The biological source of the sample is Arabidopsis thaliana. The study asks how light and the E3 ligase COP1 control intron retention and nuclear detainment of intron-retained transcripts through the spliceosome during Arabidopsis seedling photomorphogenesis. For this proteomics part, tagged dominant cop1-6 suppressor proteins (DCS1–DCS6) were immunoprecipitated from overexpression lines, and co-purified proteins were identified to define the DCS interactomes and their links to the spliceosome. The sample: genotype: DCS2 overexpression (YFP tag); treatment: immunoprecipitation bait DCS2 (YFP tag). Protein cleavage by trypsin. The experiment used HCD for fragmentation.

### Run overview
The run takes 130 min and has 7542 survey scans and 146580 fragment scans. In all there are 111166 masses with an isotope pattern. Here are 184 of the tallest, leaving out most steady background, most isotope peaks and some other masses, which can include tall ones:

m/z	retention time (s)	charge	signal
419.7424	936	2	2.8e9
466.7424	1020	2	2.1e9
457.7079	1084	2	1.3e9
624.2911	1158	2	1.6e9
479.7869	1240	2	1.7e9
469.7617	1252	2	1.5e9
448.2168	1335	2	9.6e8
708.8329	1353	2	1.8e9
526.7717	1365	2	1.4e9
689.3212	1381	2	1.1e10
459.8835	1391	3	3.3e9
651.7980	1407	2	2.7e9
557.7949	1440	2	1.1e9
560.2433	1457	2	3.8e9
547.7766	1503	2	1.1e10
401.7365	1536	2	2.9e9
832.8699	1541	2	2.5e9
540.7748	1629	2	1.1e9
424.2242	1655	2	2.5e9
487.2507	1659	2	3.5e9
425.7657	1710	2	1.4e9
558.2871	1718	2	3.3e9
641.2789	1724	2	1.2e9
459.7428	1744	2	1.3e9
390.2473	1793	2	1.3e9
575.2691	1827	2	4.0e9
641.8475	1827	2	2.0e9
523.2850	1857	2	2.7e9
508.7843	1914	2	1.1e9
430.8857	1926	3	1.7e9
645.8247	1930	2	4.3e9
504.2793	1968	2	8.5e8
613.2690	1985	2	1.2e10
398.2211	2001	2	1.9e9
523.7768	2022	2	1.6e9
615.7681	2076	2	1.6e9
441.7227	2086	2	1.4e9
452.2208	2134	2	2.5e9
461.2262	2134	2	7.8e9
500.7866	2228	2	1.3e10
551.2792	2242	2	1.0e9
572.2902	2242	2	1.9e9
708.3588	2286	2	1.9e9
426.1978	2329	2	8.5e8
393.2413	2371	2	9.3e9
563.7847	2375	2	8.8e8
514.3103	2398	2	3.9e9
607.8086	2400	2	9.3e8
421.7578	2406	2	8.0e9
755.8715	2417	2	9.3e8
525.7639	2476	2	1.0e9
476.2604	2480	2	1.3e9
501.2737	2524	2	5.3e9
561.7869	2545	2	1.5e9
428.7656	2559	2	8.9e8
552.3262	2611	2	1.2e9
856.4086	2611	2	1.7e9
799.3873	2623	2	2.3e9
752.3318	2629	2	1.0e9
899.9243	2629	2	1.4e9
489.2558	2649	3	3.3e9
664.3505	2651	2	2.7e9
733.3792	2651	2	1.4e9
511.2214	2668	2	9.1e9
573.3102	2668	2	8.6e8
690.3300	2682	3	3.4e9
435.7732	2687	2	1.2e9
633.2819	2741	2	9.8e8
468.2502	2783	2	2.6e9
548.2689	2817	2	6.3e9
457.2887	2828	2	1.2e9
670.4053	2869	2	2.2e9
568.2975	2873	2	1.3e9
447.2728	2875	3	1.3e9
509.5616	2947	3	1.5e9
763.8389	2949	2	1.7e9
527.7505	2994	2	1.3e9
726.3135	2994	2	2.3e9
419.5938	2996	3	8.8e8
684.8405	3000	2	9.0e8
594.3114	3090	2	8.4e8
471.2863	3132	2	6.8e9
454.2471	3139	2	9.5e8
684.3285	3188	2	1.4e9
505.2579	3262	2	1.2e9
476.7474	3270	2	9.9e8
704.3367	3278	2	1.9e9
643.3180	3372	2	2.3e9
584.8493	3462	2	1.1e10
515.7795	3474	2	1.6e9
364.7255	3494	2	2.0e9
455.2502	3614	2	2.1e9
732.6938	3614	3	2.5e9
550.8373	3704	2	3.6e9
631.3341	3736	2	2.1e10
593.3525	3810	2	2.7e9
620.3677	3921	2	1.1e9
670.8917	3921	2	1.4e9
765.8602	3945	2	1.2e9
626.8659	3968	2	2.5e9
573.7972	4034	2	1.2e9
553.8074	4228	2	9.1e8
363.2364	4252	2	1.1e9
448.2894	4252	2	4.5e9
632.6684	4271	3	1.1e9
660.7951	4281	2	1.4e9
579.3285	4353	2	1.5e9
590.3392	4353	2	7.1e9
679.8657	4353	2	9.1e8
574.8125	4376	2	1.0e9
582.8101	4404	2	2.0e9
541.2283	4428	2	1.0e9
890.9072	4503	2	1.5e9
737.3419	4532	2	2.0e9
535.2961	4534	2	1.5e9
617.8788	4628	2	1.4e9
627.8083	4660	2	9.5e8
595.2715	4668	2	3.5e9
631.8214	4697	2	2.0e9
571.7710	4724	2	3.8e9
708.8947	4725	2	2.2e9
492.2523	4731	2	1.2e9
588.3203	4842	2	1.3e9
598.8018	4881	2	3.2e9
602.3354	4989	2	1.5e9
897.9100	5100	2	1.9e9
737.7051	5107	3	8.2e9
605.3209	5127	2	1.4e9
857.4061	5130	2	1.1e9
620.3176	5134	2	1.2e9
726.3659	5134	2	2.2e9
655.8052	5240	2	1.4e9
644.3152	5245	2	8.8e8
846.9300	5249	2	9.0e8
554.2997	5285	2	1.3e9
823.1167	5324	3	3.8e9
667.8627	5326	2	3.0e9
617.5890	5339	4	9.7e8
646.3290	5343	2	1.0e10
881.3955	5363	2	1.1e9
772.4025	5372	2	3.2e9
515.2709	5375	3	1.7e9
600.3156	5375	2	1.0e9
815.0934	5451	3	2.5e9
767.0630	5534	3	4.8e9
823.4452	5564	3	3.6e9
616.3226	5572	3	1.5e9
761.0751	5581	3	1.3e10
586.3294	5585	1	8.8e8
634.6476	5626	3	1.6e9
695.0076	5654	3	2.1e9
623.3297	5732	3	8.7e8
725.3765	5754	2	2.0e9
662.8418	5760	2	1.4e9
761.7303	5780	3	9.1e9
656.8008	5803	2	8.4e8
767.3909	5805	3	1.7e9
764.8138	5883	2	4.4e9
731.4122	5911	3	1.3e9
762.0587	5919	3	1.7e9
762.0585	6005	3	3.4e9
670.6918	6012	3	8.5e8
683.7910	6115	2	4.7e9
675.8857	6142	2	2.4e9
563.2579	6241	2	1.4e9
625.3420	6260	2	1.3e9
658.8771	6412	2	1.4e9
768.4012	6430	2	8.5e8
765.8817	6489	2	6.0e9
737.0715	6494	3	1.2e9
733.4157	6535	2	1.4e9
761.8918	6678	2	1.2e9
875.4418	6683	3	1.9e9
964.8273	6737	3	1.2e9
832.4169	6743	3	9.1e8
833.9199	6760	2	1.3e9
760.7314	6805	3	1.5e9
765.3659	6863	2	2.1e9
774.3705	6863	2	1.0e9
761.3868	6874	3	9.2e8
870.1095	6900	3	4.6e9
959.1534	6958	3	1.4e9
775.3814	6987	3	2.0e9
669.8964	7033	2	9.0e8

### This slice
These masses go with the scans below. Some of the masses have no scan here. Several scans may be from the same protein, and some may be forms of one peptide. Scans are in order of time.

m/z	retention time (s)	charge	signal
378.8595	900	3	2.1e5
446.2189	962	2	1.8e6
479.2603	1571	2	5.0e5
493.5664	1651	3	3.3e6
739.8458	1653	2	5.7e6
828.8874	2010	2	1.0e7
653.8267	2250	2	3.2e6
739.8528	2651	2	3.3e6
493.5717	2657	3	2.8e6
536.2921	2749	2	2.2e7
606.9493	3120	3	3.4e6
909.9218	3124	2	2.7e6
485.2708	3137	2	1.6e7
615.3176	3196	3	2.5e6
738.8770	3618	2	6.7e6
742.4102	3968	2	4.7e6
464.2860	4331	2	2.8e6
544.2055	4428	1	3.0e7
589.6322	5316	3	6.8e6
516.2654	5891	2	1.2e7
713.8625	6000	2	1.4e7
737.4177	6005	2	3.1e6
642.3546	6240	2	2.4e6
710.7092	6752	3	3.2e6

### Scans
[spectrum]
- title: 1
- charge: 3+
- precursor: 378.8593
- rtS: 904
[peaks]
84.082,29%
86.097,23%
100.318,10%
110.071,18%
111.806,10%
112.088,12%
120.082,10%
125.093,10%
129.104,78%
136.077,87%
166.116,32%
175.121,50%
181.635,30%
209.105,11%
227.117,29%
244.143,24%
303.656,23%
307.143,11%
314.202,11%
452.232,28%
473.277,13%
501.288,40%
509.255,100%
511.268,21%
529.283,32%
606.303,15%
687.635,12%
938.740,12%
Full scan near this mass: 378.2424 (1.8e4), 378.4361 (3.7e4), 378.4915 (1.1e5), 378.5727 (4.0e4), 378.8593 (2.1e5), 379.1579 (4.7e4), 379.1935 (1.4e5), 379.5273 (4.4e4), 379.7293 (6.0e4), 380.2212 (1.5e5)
Annotated peaks: 175.12 -> y1; 452.23 -> y4; 509.26 -> y5; 606.30 -> y6; 303.66 -> y6^2+; 244.14 -> b2; 529.28 -> b5; 227.12 -> b2-NH3; 511.27 -> b5-H2O; 501.29 -> a5; 112.09 -> imm R-NH3; 136.08 -> imm Y
What it could be:
1. SRPTSPGGGYR | very high, 99%

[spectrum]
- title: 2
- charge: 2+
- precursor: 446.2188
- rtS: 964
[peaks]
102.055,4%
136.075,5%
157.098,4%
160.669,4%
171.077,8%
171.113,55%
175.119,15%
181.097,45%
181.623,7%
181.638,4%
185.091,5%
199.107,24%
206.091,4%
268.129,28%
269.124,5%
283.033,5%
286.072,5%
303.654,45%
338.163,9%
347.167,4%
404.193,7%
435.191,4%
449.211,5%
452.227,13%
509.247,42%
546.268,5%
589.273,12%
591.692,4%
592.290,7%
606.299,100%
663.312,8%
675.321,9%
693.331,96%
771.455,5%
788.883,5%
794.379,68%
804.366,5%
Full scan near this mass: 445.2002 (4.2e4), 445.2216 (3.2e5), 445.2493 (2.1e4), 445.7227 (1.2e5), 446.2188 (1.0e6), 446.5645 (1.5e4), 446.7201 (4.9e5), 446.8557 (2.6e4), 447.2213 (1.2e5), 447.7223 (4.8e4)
Compared with scan 1, the neutral mass is about 243.13 Da lighter. The peaks in common include that scan's y1, y4, y5, y6 and y6^2+.
Annotated peaks: 175.12 -> y1; 452.23 -> y4; 509.25 -> y5; 606.30 -> y6; 303.65 -> y6^2+; 693.33 -> y7; 347.17 -> y7^2+; 794.38 -> y8; 199.11 -> b2; 589.27 -> y6-NH3; 675.32 -> y7-H2O; 338.16 -> y7-H2O^2+; 181.10 -> b2-H2O; 268.13 -> b3-H2O; 171.11 -> a2; 157.10 -> internal-SP-CO; 185.09 -> internal-SP; 269.12 -> internal-PGGG; 136.08 -> imm Y
What it could be:
1. PTSPGGGYR | very high, 99%

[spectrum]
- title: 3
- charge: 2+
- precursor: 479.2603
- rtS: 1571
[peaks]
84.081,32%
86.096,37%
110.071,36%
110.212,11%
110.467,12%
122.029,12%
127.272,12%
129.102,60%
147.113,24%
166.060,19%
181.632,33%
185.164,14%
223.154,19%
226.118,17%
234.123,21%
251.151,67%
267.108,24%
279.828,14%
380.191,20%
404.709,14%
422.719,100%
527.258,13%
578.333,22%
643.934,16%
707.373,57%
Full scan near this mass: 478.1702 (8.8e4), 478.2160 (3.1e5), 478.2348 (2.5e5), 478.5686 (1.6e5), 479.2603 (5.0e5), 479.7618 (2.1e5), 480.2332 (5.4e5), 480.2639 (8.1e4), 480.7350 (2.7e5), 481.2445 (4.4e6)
Annotated peaks: 147.11 -> y1; 578.33 -> y5; 707.37 -> y6; 422.72 -> y7^2+; 251.15 -> b2; 380.19 -> b3; 527.26 -> b4; 129.10 -> y1-H2O; 223.15 -> a2; 267.11 -> internal-HE; 84.08 -> imm K-NH3; 86.10 -> imm L/I; 110.07 -> imm H
What it could be:
1. LHEFLGNK | very high, 99%

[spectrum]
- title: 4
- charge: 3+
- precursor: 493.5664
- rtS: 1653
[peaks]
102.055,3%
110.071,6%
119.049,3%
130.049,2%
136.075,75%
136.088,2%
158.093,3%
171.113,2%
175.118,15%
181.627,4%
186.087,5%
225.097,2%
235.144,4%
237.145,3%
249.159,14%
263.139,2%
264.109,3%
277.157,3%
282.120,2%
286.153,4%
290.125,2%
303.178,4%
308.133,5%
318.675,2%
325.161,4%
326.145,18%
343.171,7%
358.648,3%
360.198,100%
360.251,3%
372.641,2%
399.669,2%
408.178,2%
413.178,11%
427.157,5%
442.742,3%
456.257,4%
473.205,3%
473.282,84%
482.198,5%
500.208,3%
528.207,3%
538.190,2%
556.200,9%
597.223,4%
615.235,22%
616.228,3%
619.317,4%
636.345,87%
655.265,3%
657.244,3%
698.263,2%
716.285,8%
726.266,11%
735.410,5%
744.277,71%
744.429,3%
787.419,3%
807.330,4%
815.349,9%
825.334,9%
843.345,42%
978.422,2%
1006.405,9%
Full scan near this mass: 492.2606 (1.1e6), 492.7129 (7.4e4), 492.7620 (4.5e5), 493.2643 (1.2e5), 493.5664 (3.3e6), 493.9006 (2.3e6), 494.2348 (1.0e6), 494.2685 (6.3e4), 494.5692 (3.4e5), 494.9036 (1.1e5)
Annotated peaks: 175.12 -> y1; 303.18 -> y2; 360.20 -> y3; 473.28 -> y4; 237.15 -> y4^2+; 636.35 -> y5; 318.68 -> y5^2+; 735.41 -> y6; 326.15 -> b3; 413.18 -> b4; 500.21 -> b5; 615.24 -> b6; 744.28 -> b7; 372.64 -> b7^2+; 843.35 -> b8; 1006.41 -> b9; 158.09 -> y1-NH3; 286.15 -> y2-NH3; 343.17 -> y3-NH3; 456.26 -> y4-NH3; 619.32 -> y5-NH3; 308.13 -> b3-H2O; 482.20 -> b5-H2O; 597.22 -> b6-H2O; 726.27 -> b7-H2O; 825.33 -> b8-H2O; 716.29 -> a7; 815.35 -> a8; 171.11 -> internal-LG; 186.09 -> internal-GQ; 225.10 -> internal-HS; 235.14 -> internal-VY-CO; 263.14 -> internal-VY; 427.16 -> internal-HSSD; 102.06 -> imm E; 110.07 -> imm H; 136.08 -> imm Y
What it could be:
1. STHSSDEVYLGQR | very high, 99%

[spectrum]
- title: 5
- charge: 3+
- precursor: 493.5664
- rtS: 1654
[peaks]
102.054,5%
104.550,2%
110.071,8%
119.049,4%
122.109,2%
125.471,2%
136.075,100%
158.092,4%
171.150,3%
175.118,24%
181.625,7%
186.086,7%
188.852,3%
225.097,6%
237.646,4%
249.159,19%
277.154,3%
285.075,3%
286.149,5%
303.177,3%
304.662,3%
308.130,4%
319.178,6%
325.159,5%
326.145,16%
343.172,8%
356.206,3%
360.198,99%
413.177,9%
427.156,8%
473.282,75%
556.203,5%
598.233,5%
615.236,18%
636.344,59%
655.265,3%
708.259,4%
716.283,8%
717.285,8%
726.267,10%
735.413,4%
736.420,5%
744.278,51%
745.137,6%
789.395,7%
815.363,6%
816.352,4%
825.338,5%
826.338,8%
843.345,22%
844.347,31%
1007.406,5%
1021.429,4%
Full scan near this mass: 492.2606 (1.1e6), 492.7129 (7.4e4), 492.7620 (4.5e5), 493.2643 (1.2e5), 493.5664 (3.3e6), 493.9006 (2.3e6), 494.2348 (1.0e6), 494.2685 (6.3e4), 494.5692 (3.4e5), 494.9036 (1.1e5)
Same precursor as scan 4 and at about the same time. Recurring here: that scan's b7, b8, y1, y2, y3, y4, y5 and y6.
Annotated peaks: 175.12 -> y1; 303.18 -> y2; 360.20 -> y3; 473.28 -> y4; 636.34 -> y5; 735.41 -> y6; 326.15 -> b3; 413.18 -> b4; 615.24 -> b6; 744.28 -> b7; 843.35 -> b8; 158.09 -> y1-NH3; 286.15 -> y2-NH3; 343.17 -> y3-NH3; 726.27 -> b7-H2O; 825.34 -> b8-H2O; 716.28 -> a7; 186.09 -> internal-GQ; 225.10 -> internal-HS; 249.16 -> internal-YL-CO; 277.15 -> internal-YL; 427.16 -> internal-HSSD; 102.05 -> imm E; 110.07 -> imm H; 136.08 -> imm Y
What it could be:
1. STHSSDEVYLGQR | very high, 99%

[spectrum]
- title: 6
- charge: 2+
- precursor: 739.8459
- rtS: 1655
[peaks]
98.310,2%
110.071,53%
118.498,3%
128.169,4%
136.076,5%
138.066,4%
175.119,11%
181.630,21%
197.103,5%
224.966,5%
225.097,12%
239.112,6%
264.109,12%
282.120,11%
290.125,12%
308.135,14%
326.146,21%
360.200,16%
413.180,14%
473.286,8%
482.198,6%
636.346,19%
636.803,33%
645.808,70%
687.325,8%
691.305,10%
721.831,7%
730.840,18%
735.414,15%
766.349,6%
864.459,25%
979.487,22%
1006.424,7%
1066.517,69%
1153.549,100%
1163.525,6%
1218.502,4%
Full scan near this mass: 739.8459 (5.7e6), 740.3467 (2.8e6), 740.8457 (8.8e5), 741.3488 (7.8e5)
The same neutral mass as scan 4, in a different charge state and at about the same time. The peaks in common include that scan's b3, b4, b9, y1, y3, y4, y5 and y6.
Annotated peaks: 175.12 -> y1; 360.20 -> y3; 473.29 -> y4; 636.35 -> y5; 735.41 -> y6; 864.46 -> y7; 979.49 -> y8; 1066.52 -> y9; 1153.55 -> y10; 645.81 -> y11^2+; 326.15 -> b3; 413.18 -> b4; 1006.42 -> b9; 636.80 -> y11-H2O^2+; 687.33 -> y12-H2O^2+; 308.14 -> b3-H2O; 482.20 -> b5-H2O; 730.84 -> p-H2O^2+; 197.10 -> internal-HS-CO; 225.10 -> internal-HS; 239.11 -> internal-TH; 110.07 -> imm H; 136.08 -> imm Y
What it could be:
1. STHSSDEVYLGQR | very high, 99%

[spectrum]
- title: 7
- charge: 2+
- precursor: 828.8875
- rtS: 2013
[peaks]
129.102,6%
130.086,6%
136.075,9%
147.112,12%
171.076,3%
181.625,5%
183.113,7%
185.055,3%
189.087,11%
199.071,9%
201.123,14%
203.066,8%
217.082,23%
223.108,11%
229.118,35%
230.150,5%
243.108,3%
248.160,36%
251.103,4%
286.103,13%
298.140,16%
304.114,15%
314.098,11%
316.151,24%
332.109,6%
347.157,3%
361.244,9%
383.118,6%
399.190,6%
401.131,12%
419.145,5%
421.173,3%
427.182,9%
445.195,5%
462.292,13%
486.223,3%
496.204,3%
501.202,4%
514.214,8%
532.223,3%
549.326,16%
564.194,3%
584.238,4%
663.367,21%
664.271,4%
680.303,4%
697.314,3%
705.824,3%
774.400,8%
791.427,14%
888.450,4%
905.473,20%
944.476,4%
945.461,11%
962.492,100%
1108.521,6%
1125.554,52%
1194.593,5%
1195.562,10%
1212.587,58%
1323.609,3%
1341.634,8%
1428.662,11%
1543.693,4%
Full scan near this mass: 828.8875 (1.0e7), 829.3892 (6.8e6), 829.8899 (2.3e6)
Annotated peaks: 147.11 -> y1; 248.16 -> y2; 361.24 -> y3; 462.29 -> y4; 549.33 -> y5; 663.37 -> y6; 791.43 -> y7; 905.47 -> y8; 962.49 -> y9; 1125.55 -> y10; 1212.59 -> y11; 1341.63 -> y12; 1428.66 -> y13; 1543.69 -> y14; 229.12 -> b2; 316.15 -> b3; 445.20 -> b4; 532.22 -> b5; 129.10 -> y1-H2O; 130.09 -> y1-NH3; 230.15 -> y2-H2O; 774.40 -> y7-NH3; 888.45 -> y8-NH3; 944.48 -> y9-H2O; 945.46 -> y9-NH3; 1108.52 -> y10-NH3; 1194.59 -> y11-H2O; 1195.56 -> y11-NH3; 1323.61 -> y12-H2O; 705.82 -> y13-H2O^2+; 298.14 -> b3-H2O; 427.18 -> b4-H2O; 514.21 -> b5-H2O; 201.12 -> a2; 171.08 -> internal-ST-H2O; 185.06 -> internal-DS-H2O; 189.09 -> internal-ST; 199.07 -> internal-SE-H2O; 203.07 -> internal-DS; 217.08 -> internal-SE; 223.11 -> internal-SY-CO; 243.11 -> internal-NQ; 251.10 -> internal-SY; 286.10 -> internal-SES-H2O; 304.11 -> internal-SES; 314.10 -> internal-DSE-H2O; 332.11 -> internal-DSE; 136.08 -> imm Y
What it could be:
1. LDSESYGNQNSTITK | very high, 99%

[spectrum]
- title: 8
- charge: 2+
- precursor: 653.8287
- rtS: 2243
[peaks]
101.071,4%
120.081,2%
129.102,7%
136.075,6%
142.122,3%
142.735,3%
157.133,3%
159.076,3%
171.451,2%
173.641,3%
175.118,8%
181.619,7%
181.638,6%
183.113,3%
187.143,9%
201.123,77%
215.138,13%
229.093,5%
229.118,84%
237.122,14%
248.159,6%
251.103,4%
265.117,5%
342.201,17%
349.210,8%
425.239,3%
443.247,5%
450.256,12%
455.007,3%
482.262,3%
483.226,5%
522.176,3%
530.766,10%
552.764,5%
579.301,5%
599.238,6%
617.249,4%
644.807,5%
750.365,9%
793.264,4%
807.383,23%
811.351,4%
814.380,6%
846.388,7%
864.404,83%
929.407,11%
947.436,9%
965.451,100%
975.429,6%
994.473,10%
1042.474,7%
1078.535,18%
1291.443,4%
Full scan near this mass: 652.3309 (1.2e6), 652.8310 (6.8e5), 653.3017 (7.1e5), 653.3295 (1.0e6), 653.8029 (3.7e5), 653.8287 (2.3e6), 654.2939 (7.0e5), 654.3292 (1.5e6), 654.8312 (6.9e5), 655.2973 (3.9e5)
Annotated peaks: 248.16 -> y2; 349.21 -> y3; 450.26 -> y4; 579.30 -> y5; 750.37 -> y7; 807.38 -> y8; 864.40 -> y9; 965.45 -> y10; 483.23 -> y10^2+; 1078.54 -> y11; 229.12 -> b2; 342.20 -> b3; 443.25 -> b4; 129.10 -> y1-H2O; 846.39 -> y9-H2O; 947.44 -> y10-H2O; 530.77 -> y11-H2O^2+; 425.24 -> b4-H2O; 482.26 -> b5-H2O; 1042.47 -> b11-NH3; 201.12 -> a2; 159.08 -> internal-TG; 187.14 -> internal-LT-CO; 215.14 -> internal-LT; 229.09 -> internal-GGN
What it could be:
1. DLLTGGGNETTTK | very high, 99%

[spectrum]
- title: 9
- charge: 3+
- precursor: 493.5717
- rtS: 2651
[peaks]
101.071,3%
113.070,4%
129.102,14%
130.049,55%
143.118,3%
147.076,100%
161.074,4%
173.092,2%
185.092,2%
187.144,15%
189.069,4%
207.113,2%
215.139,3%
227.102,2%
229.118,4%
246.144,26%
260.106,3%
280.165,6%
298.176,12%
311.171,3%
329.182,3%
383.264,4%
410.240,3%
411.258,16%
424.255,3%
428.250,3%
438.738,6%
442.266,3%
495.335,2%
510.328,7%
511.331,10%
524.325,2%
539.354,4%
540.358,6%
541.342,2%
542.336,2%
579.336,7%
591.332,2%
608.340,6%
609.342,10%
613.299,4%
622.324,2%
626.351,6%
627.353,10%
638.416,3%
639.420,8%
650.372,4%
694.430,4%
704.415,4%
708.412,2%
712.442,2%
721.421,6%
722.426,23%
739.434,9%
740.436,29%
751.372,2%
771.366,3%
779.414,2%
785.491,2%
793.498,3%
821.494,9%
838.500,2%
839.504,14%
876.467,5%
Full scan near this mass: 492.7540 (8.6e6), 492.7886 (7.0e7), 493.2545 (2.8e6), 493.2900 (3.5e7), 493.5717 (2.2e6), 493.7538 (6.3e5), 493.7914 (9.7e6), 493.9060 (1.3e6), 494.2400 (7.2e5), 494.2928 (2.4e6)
Annotated peaks: 579.34 -> y5; 650.37 -> y6; 779.41 -> y7; 876.47 -> y8; 438.74 -> y8^2+; 189.07 -> b2; 260.11 -> b3; 161.07 -> a2
What it could be:
1. GMAVEDPEAPHGLR | high, 90%

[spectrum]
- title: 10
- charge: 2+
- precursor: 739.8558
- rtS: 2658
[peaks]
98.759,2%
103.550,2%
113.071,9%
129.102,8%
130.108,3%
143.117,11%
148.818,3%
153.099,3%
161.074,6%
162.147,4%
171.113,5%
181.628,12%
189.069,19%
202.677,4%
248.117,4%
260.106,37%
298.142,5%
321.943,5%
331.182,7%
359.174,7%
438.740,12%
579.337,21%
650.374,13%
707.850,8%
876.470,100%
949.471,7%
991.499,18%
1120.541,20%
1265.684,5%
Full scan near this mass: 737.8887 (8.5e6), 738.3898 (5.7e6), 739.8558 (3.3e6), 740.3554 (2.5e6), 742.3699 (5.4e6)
Same neutral mass as scan 9, at another charge and at about the same time. The peaks in common include that scan's b2, b3, y5, y6, y8 and y8^2+.
Annotated peaks: 579.34 -> y5; 650.37 -> y6; 876.47 -> y8; 438.74 -> y8^2+; 991.50 -> y9; 1120.54 -> y10; 189.07 -> b2; 260.11 -> b3; 359.17 -> b4; 161.07 -> a2; 331.18 -> a4; 143.12 -> internal-AV-CO; 171.11 -> internal-AV; 298.14 -> internal-PEA
What it could be:
1. GMAVEDPEAPHGLR | very high, 99%

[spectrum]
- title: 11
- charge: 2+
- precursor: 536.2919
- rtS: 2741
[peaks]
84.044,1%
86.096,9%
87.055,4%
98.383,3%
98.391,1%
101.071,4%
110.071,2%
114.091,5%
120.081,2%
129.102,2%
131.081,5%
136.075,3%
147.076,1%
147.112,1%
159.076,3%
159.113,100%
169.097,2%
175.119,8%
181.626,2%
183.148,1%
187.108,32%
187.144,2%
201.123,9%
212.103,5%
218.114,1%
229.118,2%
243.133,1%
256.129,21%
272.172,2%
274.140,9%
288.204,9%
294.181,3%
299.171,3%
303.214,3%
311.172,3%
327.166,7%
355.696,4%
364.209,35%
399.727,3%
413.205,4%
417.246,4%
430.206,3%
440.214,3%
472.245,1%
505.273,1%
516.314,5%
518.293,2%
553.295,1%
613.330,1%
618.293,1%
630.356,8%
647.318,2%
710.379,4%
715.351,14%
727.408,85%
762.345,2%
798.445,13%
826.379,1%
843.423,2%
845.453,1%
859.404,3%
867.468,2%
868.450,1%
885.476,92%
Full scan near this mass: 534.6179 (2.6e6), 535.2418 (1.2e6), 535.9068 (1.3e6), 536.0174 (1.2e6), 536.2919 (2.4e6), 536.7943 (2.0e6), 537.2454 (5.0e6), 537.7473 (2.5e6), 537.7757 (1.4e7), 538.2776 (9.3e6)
Annotated peaks: 175.12 -> y1; 288.20 -> y2; 417.25 -> y3; 516.31 -> y4; 630.36 -> y5; 727.41 -> y6; 364.21 -> y6^2+; 798.45 -> y7; 399.73 -> y7^2+; 885.48 -> y8; 187.11 -> b2; 274.14 -> b3; 613.33 -> y5-NH3; 710.38 -> y6-NH3; 355.70 -> y6-NH3^2+; 867.47 -> y8-H2O; 868.45 -> y8-NH3; 169.10 -> b2-H2O; 256.13 -> b3-H2O; 327.17 -> b4-H2O; 159.11 -> a2; 131.08 -> internal-SA-CO; 159.08 -> internal-SA; 201.12 -> internal-VE-CO; 212.10 -> internal-PN; 229.12 -> internal-VE; 243.13 -> internal-EL; 311.17 -> internal-PNV; 440.21 -> internal-PNVE; 553.30 -> internal-PNVEL; 84.04 -> imm E-H2O; 86.10 -> imm L/I; 87.06 -> imm N
What it could be:
1. SVSAPNVELR | very high, 99%

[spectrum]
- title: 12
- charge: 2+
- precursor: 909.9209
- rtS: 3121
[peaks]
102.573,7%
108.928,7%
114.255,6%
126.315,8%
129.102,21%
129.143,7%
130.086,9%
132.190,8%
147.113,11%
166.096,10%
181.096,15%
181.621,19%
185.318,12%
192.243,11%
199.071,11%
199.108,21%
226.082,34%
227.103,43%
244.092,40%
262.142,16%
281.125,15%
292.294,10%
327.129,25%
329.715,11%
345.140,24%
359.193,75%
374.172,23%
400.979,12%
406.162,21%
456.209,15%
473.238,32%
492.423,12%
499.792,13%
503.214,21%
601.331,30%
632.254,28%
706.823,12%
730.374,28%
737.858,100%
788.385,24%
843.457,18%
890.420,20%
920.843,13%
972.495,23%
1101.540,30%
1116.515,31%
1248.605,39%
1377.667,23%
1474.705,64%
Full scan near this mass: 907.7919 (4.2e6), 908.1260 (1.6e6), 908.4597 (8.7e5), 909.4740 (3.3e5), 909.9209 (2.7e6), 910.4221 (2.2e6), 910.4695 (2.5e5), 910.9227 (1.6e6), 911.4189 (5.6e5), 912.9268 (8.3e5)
Annotated peaks: 147.11 -> y1; 262.14 -> y2; 359.19 -> y3; 473.24 -> y4; 601.33 -> y5; 730.37 -> y6; 843.46 -> y7; 972.50 -> y8; 1101.54 -> y9; 1248.61 -> y10; 1377.67 -> y11; 1474.71 -> y12; 737.86 -> y12^2+; 788.39 -> y13^2+; 244.09 -> b2; 345.14 -> b3; 129.10 -> y1-H2O; 130.09 -> y1-NH3; 456.21 -> y4-NH3; 226.08 -> b2-H2O; 327.13 -> b3-H2O; 181.10 -> internal-TP-H2O; 199.11 -> internal-TP; 227.10 -> internal-PE; 374.17 -> internal-PEF; 406.16 -> internal-EFE; 503.21 -> internal-PEFE; 632.25 -> internal-PEFEE
What it could be:
1. ENTPEFEELEKNPDK | very high, 99%

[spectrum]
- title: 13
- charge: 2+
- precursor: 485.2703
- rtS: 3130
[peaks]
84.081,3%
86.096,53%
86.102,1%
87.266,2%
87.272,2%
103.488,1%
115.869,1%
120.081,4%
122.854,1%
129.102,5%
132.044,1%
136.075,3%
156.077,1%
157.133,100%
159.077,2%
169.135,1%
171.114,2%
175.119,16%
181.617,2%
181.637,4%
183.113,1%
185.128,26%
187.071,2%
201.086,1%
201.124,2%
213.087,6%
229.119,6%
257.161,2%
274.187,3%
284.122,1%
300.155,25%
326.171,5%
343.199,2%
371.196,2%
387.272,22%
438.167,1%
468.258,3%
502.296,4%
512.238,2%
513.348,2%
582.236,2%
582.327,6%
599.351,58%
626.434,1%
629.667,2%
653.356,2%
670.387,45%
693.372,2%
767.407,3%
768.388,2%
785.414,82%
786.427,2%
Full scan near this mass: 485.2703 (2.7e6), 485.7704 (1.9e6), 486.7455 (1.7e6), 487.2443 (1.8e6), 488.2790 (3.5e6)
Annotated peaks: 175.12 -> y1; 274.19 -> y2; 387.27 -> y3; 502.30 -> y4; 599.35 -> y5; 670.39 -> y6; 785.41 -> y7; 185.13 -> b2; 300.16 -> b3; 371.20 -> b4; 257.16 -> y2-NH3; 582.33 -> y5-NH3; 653.36 -> y6-NH3; 767.41 -> y7-H2O; 768.39 -> y7-NH3; 157.13 -> a2; 343.20 -> a4; 159.08 -> internal-DA-CO; 187.07 -> internal-DA; 201.12 -> internal-ID-CO; 213.09 -> internal-PD; 229.12 -> internal-ID; 284.12 -> internal-DAP; 326.17 -> internal-PDI; 86.10 -> imm L/I
What it could be:
1. AIDAPDIVR | very high, 99%

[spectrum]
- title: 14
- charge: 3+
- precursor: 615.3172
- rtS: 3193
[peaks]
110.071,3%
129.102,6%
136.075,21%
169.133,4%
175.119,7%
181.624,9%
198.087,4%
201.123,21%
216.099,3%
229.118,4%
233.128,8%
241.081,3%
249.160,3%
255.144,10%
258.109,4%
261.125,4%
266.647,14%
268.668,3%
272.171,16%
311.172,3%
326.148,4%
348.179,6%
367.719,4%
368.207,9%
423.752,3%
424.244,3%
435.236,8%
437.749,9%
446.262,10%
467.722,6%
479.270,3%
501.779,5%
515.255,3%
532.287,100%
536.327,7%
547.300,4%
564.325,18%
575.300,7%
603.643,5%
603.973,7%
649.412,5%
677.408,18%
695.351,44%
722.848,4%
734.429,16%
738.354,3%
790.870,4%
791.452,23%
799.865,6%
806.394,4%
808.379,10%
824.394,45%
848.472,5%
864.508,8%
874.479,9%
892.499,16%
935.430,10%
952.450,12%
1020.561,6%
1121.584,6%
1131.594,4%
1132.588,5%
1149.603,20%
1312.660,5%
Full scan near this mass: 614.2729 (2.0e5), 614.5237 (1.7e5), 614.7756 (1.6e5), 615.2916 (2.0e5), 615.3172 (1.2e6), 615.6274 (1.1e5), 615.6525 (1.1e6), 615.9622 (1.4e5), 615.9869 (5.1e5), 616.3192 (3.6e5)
Annotated peaks: 175.12 -> y1; 272.17 -> y2; 435.24 -> y3; 532.29 -> y4; 266.65 -> y4^2+; 695.35 -> y5; 348.18 -> y5^2+; 824.39 -> y6; 952.45 -> y7; 368.21 -> b3; 564.33 -> b5; 677.41 -> b6; 734.43 -> b7; 367.72 -> b7^2+; 791.45 -> b8; 892.50 -> b9; 1020.56 -> b10; 1149.60 -> b11; 575.30 -> b11^2+; 1312.66 -> b12; 255.14 -> y2-NH3; 515.26 -> y4-NH3; 935.43 -> y7-NH3; 467.72 -> y7-H2O^2+; 547.30 -> b5-NH3; 437.75 -> b9-H2O^2+; 501.78 -> b10-H2O^2+; 1131.59 -> b11-H2O; 536.33 -> a5; 649.41 -> a6; 864.51 -> a9; 198.09 -> internal-GGT-H2O; 216.10 -> internal-GGT; 233.13 -> internal-YP-CO; 258.11 -> internal-QE; 261.13 -> internal-YP; 136.08 -> imm Y; 1132.59 -> b11-H2O M+1
What it could be:
1. NPRPVLGGTQEYPYPR | very high, 99%

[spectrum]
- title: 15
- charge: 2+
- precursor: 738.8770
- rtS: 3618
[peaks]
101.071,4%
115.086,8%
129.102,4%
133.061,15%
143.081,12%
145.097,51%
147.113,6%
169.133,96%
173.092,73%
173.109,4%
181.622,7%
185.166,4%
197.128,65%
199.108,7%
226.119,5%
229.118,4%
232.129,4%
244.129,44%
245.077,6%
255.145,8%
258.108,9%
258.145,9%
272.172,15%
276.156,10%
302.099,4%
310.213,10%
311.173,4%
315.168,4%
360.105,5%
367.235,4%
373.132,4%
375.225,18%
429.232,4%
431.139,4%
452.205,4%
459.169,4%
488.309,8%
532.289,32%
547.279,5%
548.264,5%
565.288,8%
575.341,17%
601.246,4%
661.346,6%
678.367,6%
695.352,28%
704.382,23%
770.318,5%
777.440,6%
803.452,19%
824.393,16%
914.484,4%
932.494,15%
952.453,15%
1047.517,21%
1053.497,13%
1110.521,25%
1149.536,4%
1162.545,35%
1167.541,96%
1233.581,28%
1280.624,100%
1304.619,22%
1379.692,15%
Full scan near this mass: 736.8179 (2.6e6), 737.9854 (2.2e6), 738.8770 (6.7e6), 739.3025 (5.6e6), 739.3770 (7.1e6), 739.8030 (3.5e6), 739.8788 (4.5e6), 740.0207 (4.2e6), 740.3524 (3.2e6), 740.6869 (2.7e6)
Relative to scan 14, this peptide measures about 367.19 Da lighter. Recurring here: scan 14's y2, y4, y5, y6 and y7. Shifted by that mass: that scan's b5 to 197.13 (b2 here), b6 to 310.21 (b3 here), b7 to 367.24 (b4 here).
Annotated peaks: 272.17 -> y2; 532.29 -> y4; 695.35 -> y5; 824.39 -> y6; 952.45 -> y7; 1053.50 -> y8; 1110.52 -> y9; 1167.54 -> y10; 1280.62 -> y11; 1379.69 -> y12; 197.13 -> b2; 310.21 -> b3; 367.24 -> b4; 255.15 -> y2-NH3; 1149.54 -> y10-H2O; 169.13 -> a2; 258.11 -> internal-QE; 101.07 -> imm Q
What it could be:
1. PVLGGTQEYPYPR | very high, 99%

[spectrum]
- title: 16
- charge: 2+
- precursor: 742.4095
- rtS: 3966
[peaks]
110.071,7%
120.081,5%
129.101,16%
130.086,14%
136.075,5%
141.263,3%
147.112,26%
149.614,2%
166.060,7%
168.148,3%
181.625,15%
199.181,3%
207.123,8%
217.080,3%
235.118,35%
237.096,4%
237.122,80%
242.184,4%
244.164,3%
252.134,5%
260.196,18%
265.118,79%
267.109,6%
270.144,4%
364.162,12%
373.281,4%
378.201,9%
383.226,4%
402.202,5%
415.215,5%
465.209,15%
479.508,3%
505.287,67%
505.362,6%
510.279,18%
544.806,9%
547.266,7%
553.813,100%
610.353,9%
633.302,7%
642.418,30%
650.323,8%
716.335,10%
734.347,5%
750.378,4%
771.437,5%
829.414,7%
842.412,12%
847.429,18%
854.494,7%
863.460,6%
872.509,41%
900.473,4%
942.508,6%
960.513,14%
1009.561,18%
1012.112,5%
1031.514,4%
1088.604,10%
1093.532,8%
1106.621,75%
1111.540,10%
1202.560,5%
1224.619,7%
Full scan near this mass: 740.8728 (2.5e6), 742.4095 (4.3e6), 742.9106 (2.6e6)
Annotated peaks: 147.11 -> y1; 260.20 -> y2; 373.28 -> y3; 642.42 -> y6; 872.51 -> y8; 1009.56 -> y9; 505.29 -> y9^2+; 1106.62 -> y10; 553.81 -> y10^2+; 610.35 -> y11^2+; 265.12 -> b2; 378.20 -> b3; 842.41 -> b7; 1111.54 -> b10; 1224.62 -> b11; 129.10 -> y1-H2O; 130.09 -> y1-NH3; 242.18 -> y2-H2O; 854.49 -> y8-H2O; 1088.60 -> y10-H2O; 544.81 -> y10-H2O^2+; 1093.53 -> b10-H2O; 547.27 -> b10-H2O^2+; 237.12 -> a2; 207.12 -> internal-PH-CO; 235.12 -> internal-PH; 252.13 -> internal-TPA-H2O; 267.11 -> internal-HE; 270.14 -> internal-TPA; 364.16 -> internal-PHE; 383.23 -> internal-PATL; 465.21 -> internal-PHET; 633.30 -> internal-PHETPA; 110.07 -> imm H; 136.08 -> imm Y
What it could be:
1. TYLPHETPATLLK | very high, 99%

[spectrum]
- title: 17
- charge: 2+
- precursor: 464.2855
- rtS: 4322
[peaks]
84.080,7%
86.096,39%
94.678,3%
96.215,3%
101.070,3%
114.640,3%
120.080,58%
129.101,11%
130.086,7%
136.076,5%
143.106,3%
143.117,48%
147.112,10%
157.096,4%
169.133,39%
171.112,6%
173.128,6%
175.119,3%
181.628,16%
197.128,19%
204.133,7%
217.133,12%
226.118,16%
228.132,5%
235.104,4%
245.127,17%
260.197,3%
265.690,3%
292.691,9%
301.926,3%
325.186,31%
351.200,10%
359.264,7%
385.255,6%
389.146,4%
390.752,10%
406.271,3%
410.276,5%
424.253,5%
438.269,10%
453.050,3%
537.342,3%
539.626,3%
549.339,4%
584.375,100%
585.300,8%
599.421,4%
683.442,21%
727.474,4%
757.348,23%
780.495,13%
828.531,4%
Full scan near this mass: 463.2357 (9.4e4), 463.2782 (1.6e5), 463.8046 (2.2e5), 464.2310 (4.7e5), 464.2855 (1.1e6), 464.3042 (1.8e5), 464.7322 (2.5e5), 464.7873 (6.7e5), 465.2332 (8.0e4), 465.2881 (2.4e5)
Annotated peaks: 147.11 -> y1; 260.20 -> y2; 359.26 -> y3; 584.38 -> y5; 292.69 -> y5^2+; 683.44 -> y6; 780.50 -> y7; 390.75 -> y7^2+; 245.13 -> b2; 129.10 -> y1-H2O; 130.09 -> y1-NH3; 217.13 -> a2; 169.13 -> internal-PV-CO; 197.13 -> internal-PV; 226.12 -> internal-PQ; 228.13 -> internal-QV; 325.19 -> internal-VPQ; 424.25 -> internal-VPQV; 438.27 -> internal-PQVI; 84.08 -> imm K-NH3; 86.10 -> imm L/I; 101.07 -> imm Q; 120.08 -> imm F
What it could be:
1. FPVPQVIK | very high, 99%

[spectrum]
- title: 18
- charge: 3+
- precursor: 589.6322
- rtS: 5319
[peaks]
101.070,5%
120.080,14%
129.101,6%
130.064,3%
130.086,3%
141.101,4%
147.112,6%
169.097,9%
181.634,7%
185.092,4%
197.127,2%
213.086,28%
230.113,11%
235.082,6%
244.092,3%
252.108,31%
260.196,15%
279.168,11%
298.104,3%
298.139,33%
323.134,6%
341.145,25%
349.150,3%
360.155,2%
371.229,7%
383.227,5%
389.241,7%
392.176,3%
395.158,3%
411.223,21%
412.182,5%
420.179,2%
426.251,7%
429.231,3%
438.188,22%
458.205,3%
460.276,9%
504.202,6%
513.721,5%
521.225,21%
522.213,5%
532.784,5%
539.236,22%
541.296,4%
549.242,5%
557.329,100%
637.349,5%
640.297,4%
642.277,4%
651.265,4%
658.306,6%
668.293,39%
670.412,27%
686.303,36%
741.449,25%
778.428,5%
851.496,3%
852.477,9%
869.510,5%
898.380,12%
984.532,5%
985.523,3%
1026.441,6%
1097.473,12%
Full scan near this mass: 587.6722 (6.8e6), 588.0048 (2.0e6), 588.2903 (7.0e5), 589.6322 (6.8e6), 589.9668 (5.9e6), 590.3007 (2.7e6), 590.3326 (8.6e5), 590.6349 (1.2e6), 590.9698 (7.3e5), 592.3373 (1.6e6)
Annotated peaks: 147.11 -> y1; 260.20 -> y2; 389.24 -> y3; 460.28 -> y4; 557.33 -> y5; 279.17 -> y5^2+; 670.41 -> y6; 741.45 -> y7; 371.23 -> y7^2+; 869.51 -> y8; 984.53 -> y9; 541.30 -> y10^2+; 252.11 -> b2; 438.19 -> b3; 539.24 -> b4; 686.30 -> b5; 898.38 -> b7; 1026.44 -> b8; 513.72 -> b8^2+; 1097.47 -> b9; 549.24 -> b9^2+; 129.10 -> y1-H2O; 130.09 -> y1-NH3; 851.50 -> y8-H2O; 852.48 -> y8-NH3; 426.25 -> y8-H2O^2+; 532.78 -> y10-NH3^2+; 235.08 -> b2-NH3; 420.18 -> b3-H2O; 521.23 -> b4-H2O; 522.21 -> b4-NH3; 668.29 -> b5-H2O; 658.31 -> a5; 141.10 -> internal-PA-CO; 169.10 -> internal-PA; 185.09 -> internal-PD-CO; 213.09 -> internal-PD; 244.09 -> internal-DQ; 298.14 -> internal-PAE; 341.15 -> internal-PDQ; 360.16 -> internal-FPD; 411.22 -> internal-LPAE; 412.18 -> internal-PDQA; 101.07 -> imm Q; 120.08 -> imm F
What it could be:
1. NHWTFPDQALPAELK | very high, 99%

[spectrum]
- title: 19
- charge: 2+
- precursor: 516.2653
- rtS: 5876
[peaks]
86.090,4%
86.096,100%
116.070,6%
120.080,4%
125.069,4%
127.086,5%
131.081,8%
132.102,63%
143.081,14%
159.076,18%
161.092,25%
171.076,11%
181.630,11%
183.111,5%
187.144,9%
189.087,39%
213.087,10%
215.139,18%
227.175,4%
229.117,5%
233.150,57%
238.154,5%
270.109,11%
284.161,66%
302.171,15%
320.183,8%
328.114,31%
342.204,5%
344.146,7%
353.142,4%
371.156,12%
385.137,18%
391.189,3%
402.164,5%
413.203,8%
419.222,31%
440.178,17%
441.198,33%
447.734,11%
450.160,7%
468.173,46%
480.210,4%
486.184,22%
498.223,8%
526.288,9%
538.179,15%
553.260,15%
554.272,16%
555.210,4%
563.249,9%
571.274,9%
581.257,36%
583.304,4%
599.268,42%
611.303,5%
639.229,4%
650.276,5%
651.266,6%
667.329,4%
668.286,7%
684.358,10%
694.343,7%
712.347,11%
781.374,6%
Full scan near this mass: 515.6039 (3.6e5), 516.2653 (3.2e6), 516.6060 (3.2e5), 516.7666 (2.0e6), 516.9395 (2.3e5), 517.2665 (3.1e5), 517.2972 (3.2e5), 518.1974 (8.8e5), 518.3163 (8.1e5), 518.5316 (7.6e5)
Annotated peaks: 132.10 -> y1; 233.15 -> y2; 320.18 -> y3; 159.08 -> b2; 371.16 -> b4; 486.18 -> b5; 599.27 -> b6; 712.35 -> b7; 215.14 -> y2-H2O; 302.17 -> y3-H2O; 353.14 -> b4-H2O; 468.17 -> b5-H2O; 581.26 -> b6-H2O; 694.34 -> b7-H2O; 781.37 -> b8-H2O; 131.08 -> a2; 571.27 -> a6; 684.36 -> a7; 161.09 -> internal-ST-CO; 171.08 -> internal-ST-H2O; 189.09 -> internal-ST; 213.09 -> internal-PD; 227.18 -> internal-LI; 229.12 -> internal-DL; 270.11 -> internal-GPD; 328.11 -> internal-PDD; 342.20 -> internal-DLI; 344.15 -> internal-DDL; 385.14 -> internal-GPDD; 441.20 -> internal-PDDL; 86.10 -> imm L/I
What it could be:
1. TGPDDLISTL | very high, 99%

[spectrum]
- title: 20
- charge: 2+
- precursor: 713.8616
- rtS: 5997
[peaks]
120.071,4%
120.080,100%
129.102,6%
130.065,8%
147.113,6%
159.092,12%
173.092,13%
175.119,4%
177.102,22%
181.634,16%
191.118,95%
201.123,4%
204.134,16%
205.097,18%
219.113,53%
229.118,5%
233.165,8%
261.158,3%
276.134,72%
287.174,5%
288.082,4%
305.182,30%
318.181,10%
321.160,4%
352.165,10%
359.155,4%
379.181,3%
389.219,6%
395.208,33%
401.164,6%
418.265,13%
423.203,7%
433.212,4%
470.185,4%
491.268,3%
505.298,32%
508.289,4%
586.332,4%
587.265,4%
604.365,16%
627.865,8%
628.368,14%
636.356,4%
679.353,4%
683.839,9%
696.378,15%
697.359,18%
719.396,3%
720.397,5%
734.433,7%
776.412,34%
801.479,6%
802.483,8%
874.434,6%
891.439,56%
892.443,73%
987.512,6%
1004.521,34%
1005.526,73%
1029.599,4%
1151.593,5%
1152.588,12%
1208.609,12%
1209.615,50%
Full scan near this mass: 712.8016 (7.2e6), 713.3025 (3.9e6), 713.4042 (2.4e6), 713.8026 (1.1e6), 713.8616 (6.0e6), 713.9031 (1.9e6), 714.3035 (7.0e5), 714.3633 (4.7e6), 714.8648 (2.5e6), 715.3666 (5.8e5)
Annotated peaks: 147.11 -> y1; 204.13 -> y2; 305.18 -> y3; 418.27 -> y4; 505.30 -> y5; 604.37 -> y6; 719.40 -> y7; 776.41 -> y8; 891.44 -> y9; 1004.52 -> y10; 1151.59 -> y11; 1208.61 -> y12; 219.11 -> b2; 276.13 -> b3; 423.20 -> b4; 129.10 -> y1-H2O; 287.17 -> y3-H2O; 191.12 -> a2; 395.21 -> a4; 177.10 -> internal-FG-CO; 201.12 -> internal-SL; 205.10 -> internal-FG; 229.12 -> internal-LD; 233.17 -> internal-FL-CO; 261.16 -> internal-FL; 288.08 -> internal-DGD; 318.18 -> internal-GFL; 352.17 -> internal-FGF; 359.16 -> internal-GDVS; 401.16 -> internal-LDGD; 120.08 -> imm F
What it could be:
1. AFGFLDGDVSLTGK | very high, 99%

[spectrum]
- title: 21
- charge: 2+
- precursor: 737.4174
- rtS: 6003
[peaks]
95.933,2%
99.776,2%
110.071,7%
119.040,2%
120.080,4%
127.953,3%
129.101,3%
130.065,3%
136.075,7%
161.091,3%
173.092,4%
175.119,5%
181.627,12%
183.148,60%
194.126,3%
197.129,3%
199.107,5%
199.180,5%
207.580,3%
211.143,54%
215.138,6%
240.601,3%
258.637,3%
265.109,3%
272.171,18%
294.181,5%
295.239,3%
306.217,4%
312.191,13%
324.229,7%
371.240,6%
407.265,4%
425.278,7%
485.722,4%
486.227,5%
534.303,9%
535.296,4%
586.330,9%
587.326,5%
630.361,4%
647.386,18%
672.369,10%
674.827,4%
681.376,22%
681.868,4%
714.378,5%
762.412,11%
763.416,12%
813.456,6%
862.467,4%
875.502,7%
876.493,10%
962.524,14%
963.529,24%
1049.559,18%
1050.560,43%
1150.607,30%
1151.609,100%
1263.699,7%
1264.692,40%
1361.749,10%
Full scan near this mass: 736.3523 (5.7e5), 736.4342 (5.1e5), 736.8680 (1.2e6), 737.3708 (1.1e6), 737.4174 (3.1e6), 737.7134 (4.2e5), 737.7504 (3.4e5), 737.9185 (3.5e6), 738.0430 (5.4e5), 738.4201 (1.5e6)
Annotated peaks: 175.12 -> y1; 272.17 -> y2; 371.24 -> y3; 534.30 -> y4; 647.39 -> y5; 762.41 -> y6; 875.50 -> y7; 962.52 -> y8; 1049.56 -> y9; 1150.61 -> y10; 1263.70 -> y11; 211.14 -> b2; 324.23 -> b3; 425.28 -> b4; 630.36 -> y5-NH3; 672.37 -> y12-NH3^2+; 306.22 -> b3-H2O; 407.27 -> b4-H2O; 183.15 -> a2; 197.13 -> internal-VP; 215.14 -> internal-IT; 294.18 -> internal-PIT-H2O; 312.19 -> internal-PIT; 136.08 -> imm Y
What it could be:
1. LPITSSLDIYVPR | very high, 99%

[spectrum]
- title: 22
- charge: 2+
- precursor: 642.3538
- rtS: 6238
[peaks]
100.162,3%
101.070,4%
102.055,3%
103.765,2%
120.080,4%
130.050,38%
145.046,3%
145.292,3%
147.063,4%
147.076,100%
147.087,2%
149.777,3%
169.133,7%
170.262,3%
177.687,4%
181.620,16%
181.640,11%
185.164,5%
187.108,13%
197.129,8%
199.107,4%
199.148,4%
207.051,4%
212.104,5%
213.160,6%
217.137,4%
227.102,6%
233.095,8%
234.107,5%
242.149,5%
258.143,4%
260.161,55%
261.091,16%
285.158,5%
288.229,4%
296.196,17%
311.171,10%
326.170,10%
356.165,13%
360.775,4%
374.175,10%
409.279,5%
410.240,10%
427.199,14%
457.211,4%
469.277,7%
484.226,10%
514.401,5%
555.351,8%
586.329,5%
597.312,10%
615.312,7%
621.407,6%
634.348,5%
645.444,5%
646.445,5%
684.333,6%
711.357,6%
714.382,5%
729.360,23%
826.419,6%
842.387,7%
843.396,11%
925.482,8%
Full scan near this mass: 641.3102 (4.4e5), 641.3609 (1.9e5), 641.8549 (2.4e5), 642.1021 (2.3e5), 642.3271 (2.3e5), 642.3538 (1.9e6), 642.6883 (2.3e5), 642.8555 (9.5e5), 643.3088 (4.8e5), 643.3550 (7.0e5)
Annotated peaks: 147.08 -> y1; 260.16 -> y2; 555.35 -> y5; 261.09 -> b2; 374.18 -> b3; 615.31 -> b6; 729.36 -> b7; 826.42 -> b8; 925.48 -> b9; 130.05 -> y1-NH3; 242.15 -> y2-H2O; 356.17 -> b3-H2O; 427.20 -> b4-H2O; 484.23 -> b5-H2O; 597.31 -> b6-H2O; 711.36 -> b7-H2O; 102.06 -> a1; 233.10 -> a2; 169.13 -> internal-PV-CO; 185.16 -> internal-VI-CO; 197.13 -> internal-PV; 212.10 -> internal-NP; 213.16 -> internal-VI; 285.16 -> internal-GLN; 296.20 -> internal-PVV; 311.17 -> internal-NPV; 409.28 -> internal-PVVI; 410.24 -> internal-NPVV; 101.07 -> imm Q
What it could be:
1. EMLAGLNPVVIQ | very high, 99%

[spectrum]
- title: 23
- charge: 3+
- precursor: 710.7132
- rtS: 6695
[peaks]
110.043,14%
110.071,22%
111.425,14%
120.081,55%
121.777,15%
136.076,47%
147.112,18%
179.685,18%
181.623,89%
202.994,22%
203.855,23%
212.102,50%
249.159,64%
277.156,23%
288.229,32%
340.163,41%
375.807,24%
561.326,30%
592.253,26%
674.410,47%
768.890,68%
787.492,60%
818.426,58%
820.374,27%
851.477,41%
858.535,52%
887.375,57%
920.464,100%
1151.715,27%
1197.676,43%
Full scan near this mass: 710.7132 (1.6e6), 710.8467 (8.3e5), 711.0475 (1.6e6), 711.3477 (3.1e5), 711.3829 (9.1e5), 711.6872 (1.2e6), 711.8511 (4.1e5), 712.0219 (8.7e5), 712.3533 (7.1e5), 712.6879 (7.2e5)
Annotated peaks: 147.11 -> y1; 561.33 -> y5; 674.41 -> y6; 787.49 -> y7; 858.54 -> y8; 1197.68 -> y11; 277.16 -> b2; 592.25 -> b5; 820.37 -> b7; 249.16 -> a2; 340.16 -> internal-PNQ; 136.08 -> imm Y
What it could be:
1. IYEEGIDLPNQALIDSIVK | very high, 99%

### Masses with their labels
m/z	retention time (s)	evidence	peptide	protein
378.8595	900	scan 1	SRPTSPGGGYR	PAP8
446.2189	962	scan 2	PTSPGGGYR	PAP8
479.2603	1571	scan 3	LHEFLGNK	LOX1
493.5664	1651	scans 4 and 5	STHSSDEVYLGQR	LOX1
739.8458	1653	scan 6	STHSSDEVYLGQR	LOX1
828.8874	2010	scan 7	LDSESYGNQNSTITK	LOX1
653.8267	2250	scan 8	DLLTGGGNETTTK	LOX1
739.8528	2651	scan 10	GMAVEDPEAPHGLR	LOX1
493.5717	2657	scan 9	GMAVEDPEAPHGLR	LOX1
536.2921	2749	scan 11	SVSAPNVELR	PAP8
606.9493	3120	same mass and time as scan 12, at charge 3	ENTPEFEELEKNPDK	LOX1
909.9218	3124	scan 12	ENTPEFEELEKNPDK	LOX1
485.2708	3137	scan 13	AIDAPDIVR	PAP8
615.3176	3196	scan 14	NPRPVLGGTQEYPYPR	LOX1
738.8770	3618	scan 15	PVLGGTQEYPYPR	LOX1
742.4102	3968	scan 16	TYLPHETPATLLK	LOX1
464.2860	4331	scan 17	FPVPQVIK	LOX1
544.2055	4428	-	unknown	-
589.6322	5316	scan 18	NHWTFPDQALPAELK	LOX1
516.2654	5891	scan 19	TGPDDLISTL	PAP8
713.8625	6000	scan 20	AFGFLDGDVSLTGK	PAP8
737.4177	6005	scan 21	LPITSSLDIYVPR	LOX1
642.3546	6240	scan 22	EMLAGLNPVVIQ	LOX1
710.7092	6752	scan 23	IYEEGIDLPNQALIDSIVK	LOX1

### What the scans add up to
- Scans 1, 2, 11, 13, 19 and 20: 6 peptides of Probable plastid-lipid-associated protein 8, chloroplastic (PAP8, Q941D3). These scans cover residues 53-72, 124-134, 150-158 and 165-178 of its 239 residues.
- Scans 3, 4, 5, 6, 7, 8, 9, 10, 12, 14, 15, 16, 17, 18, 21, 22 and 23: 14 peptides of Linoleate 9S-lipoxygenase 1 (LOX1, Q06327). These scans cover residues 7-19, 46-53, 164-176, 214-229, 248-260, 308-326, 347-354, 369-380, 391-405, 593-607, 610-623, 739-753 and 776-788 of its 859 residues.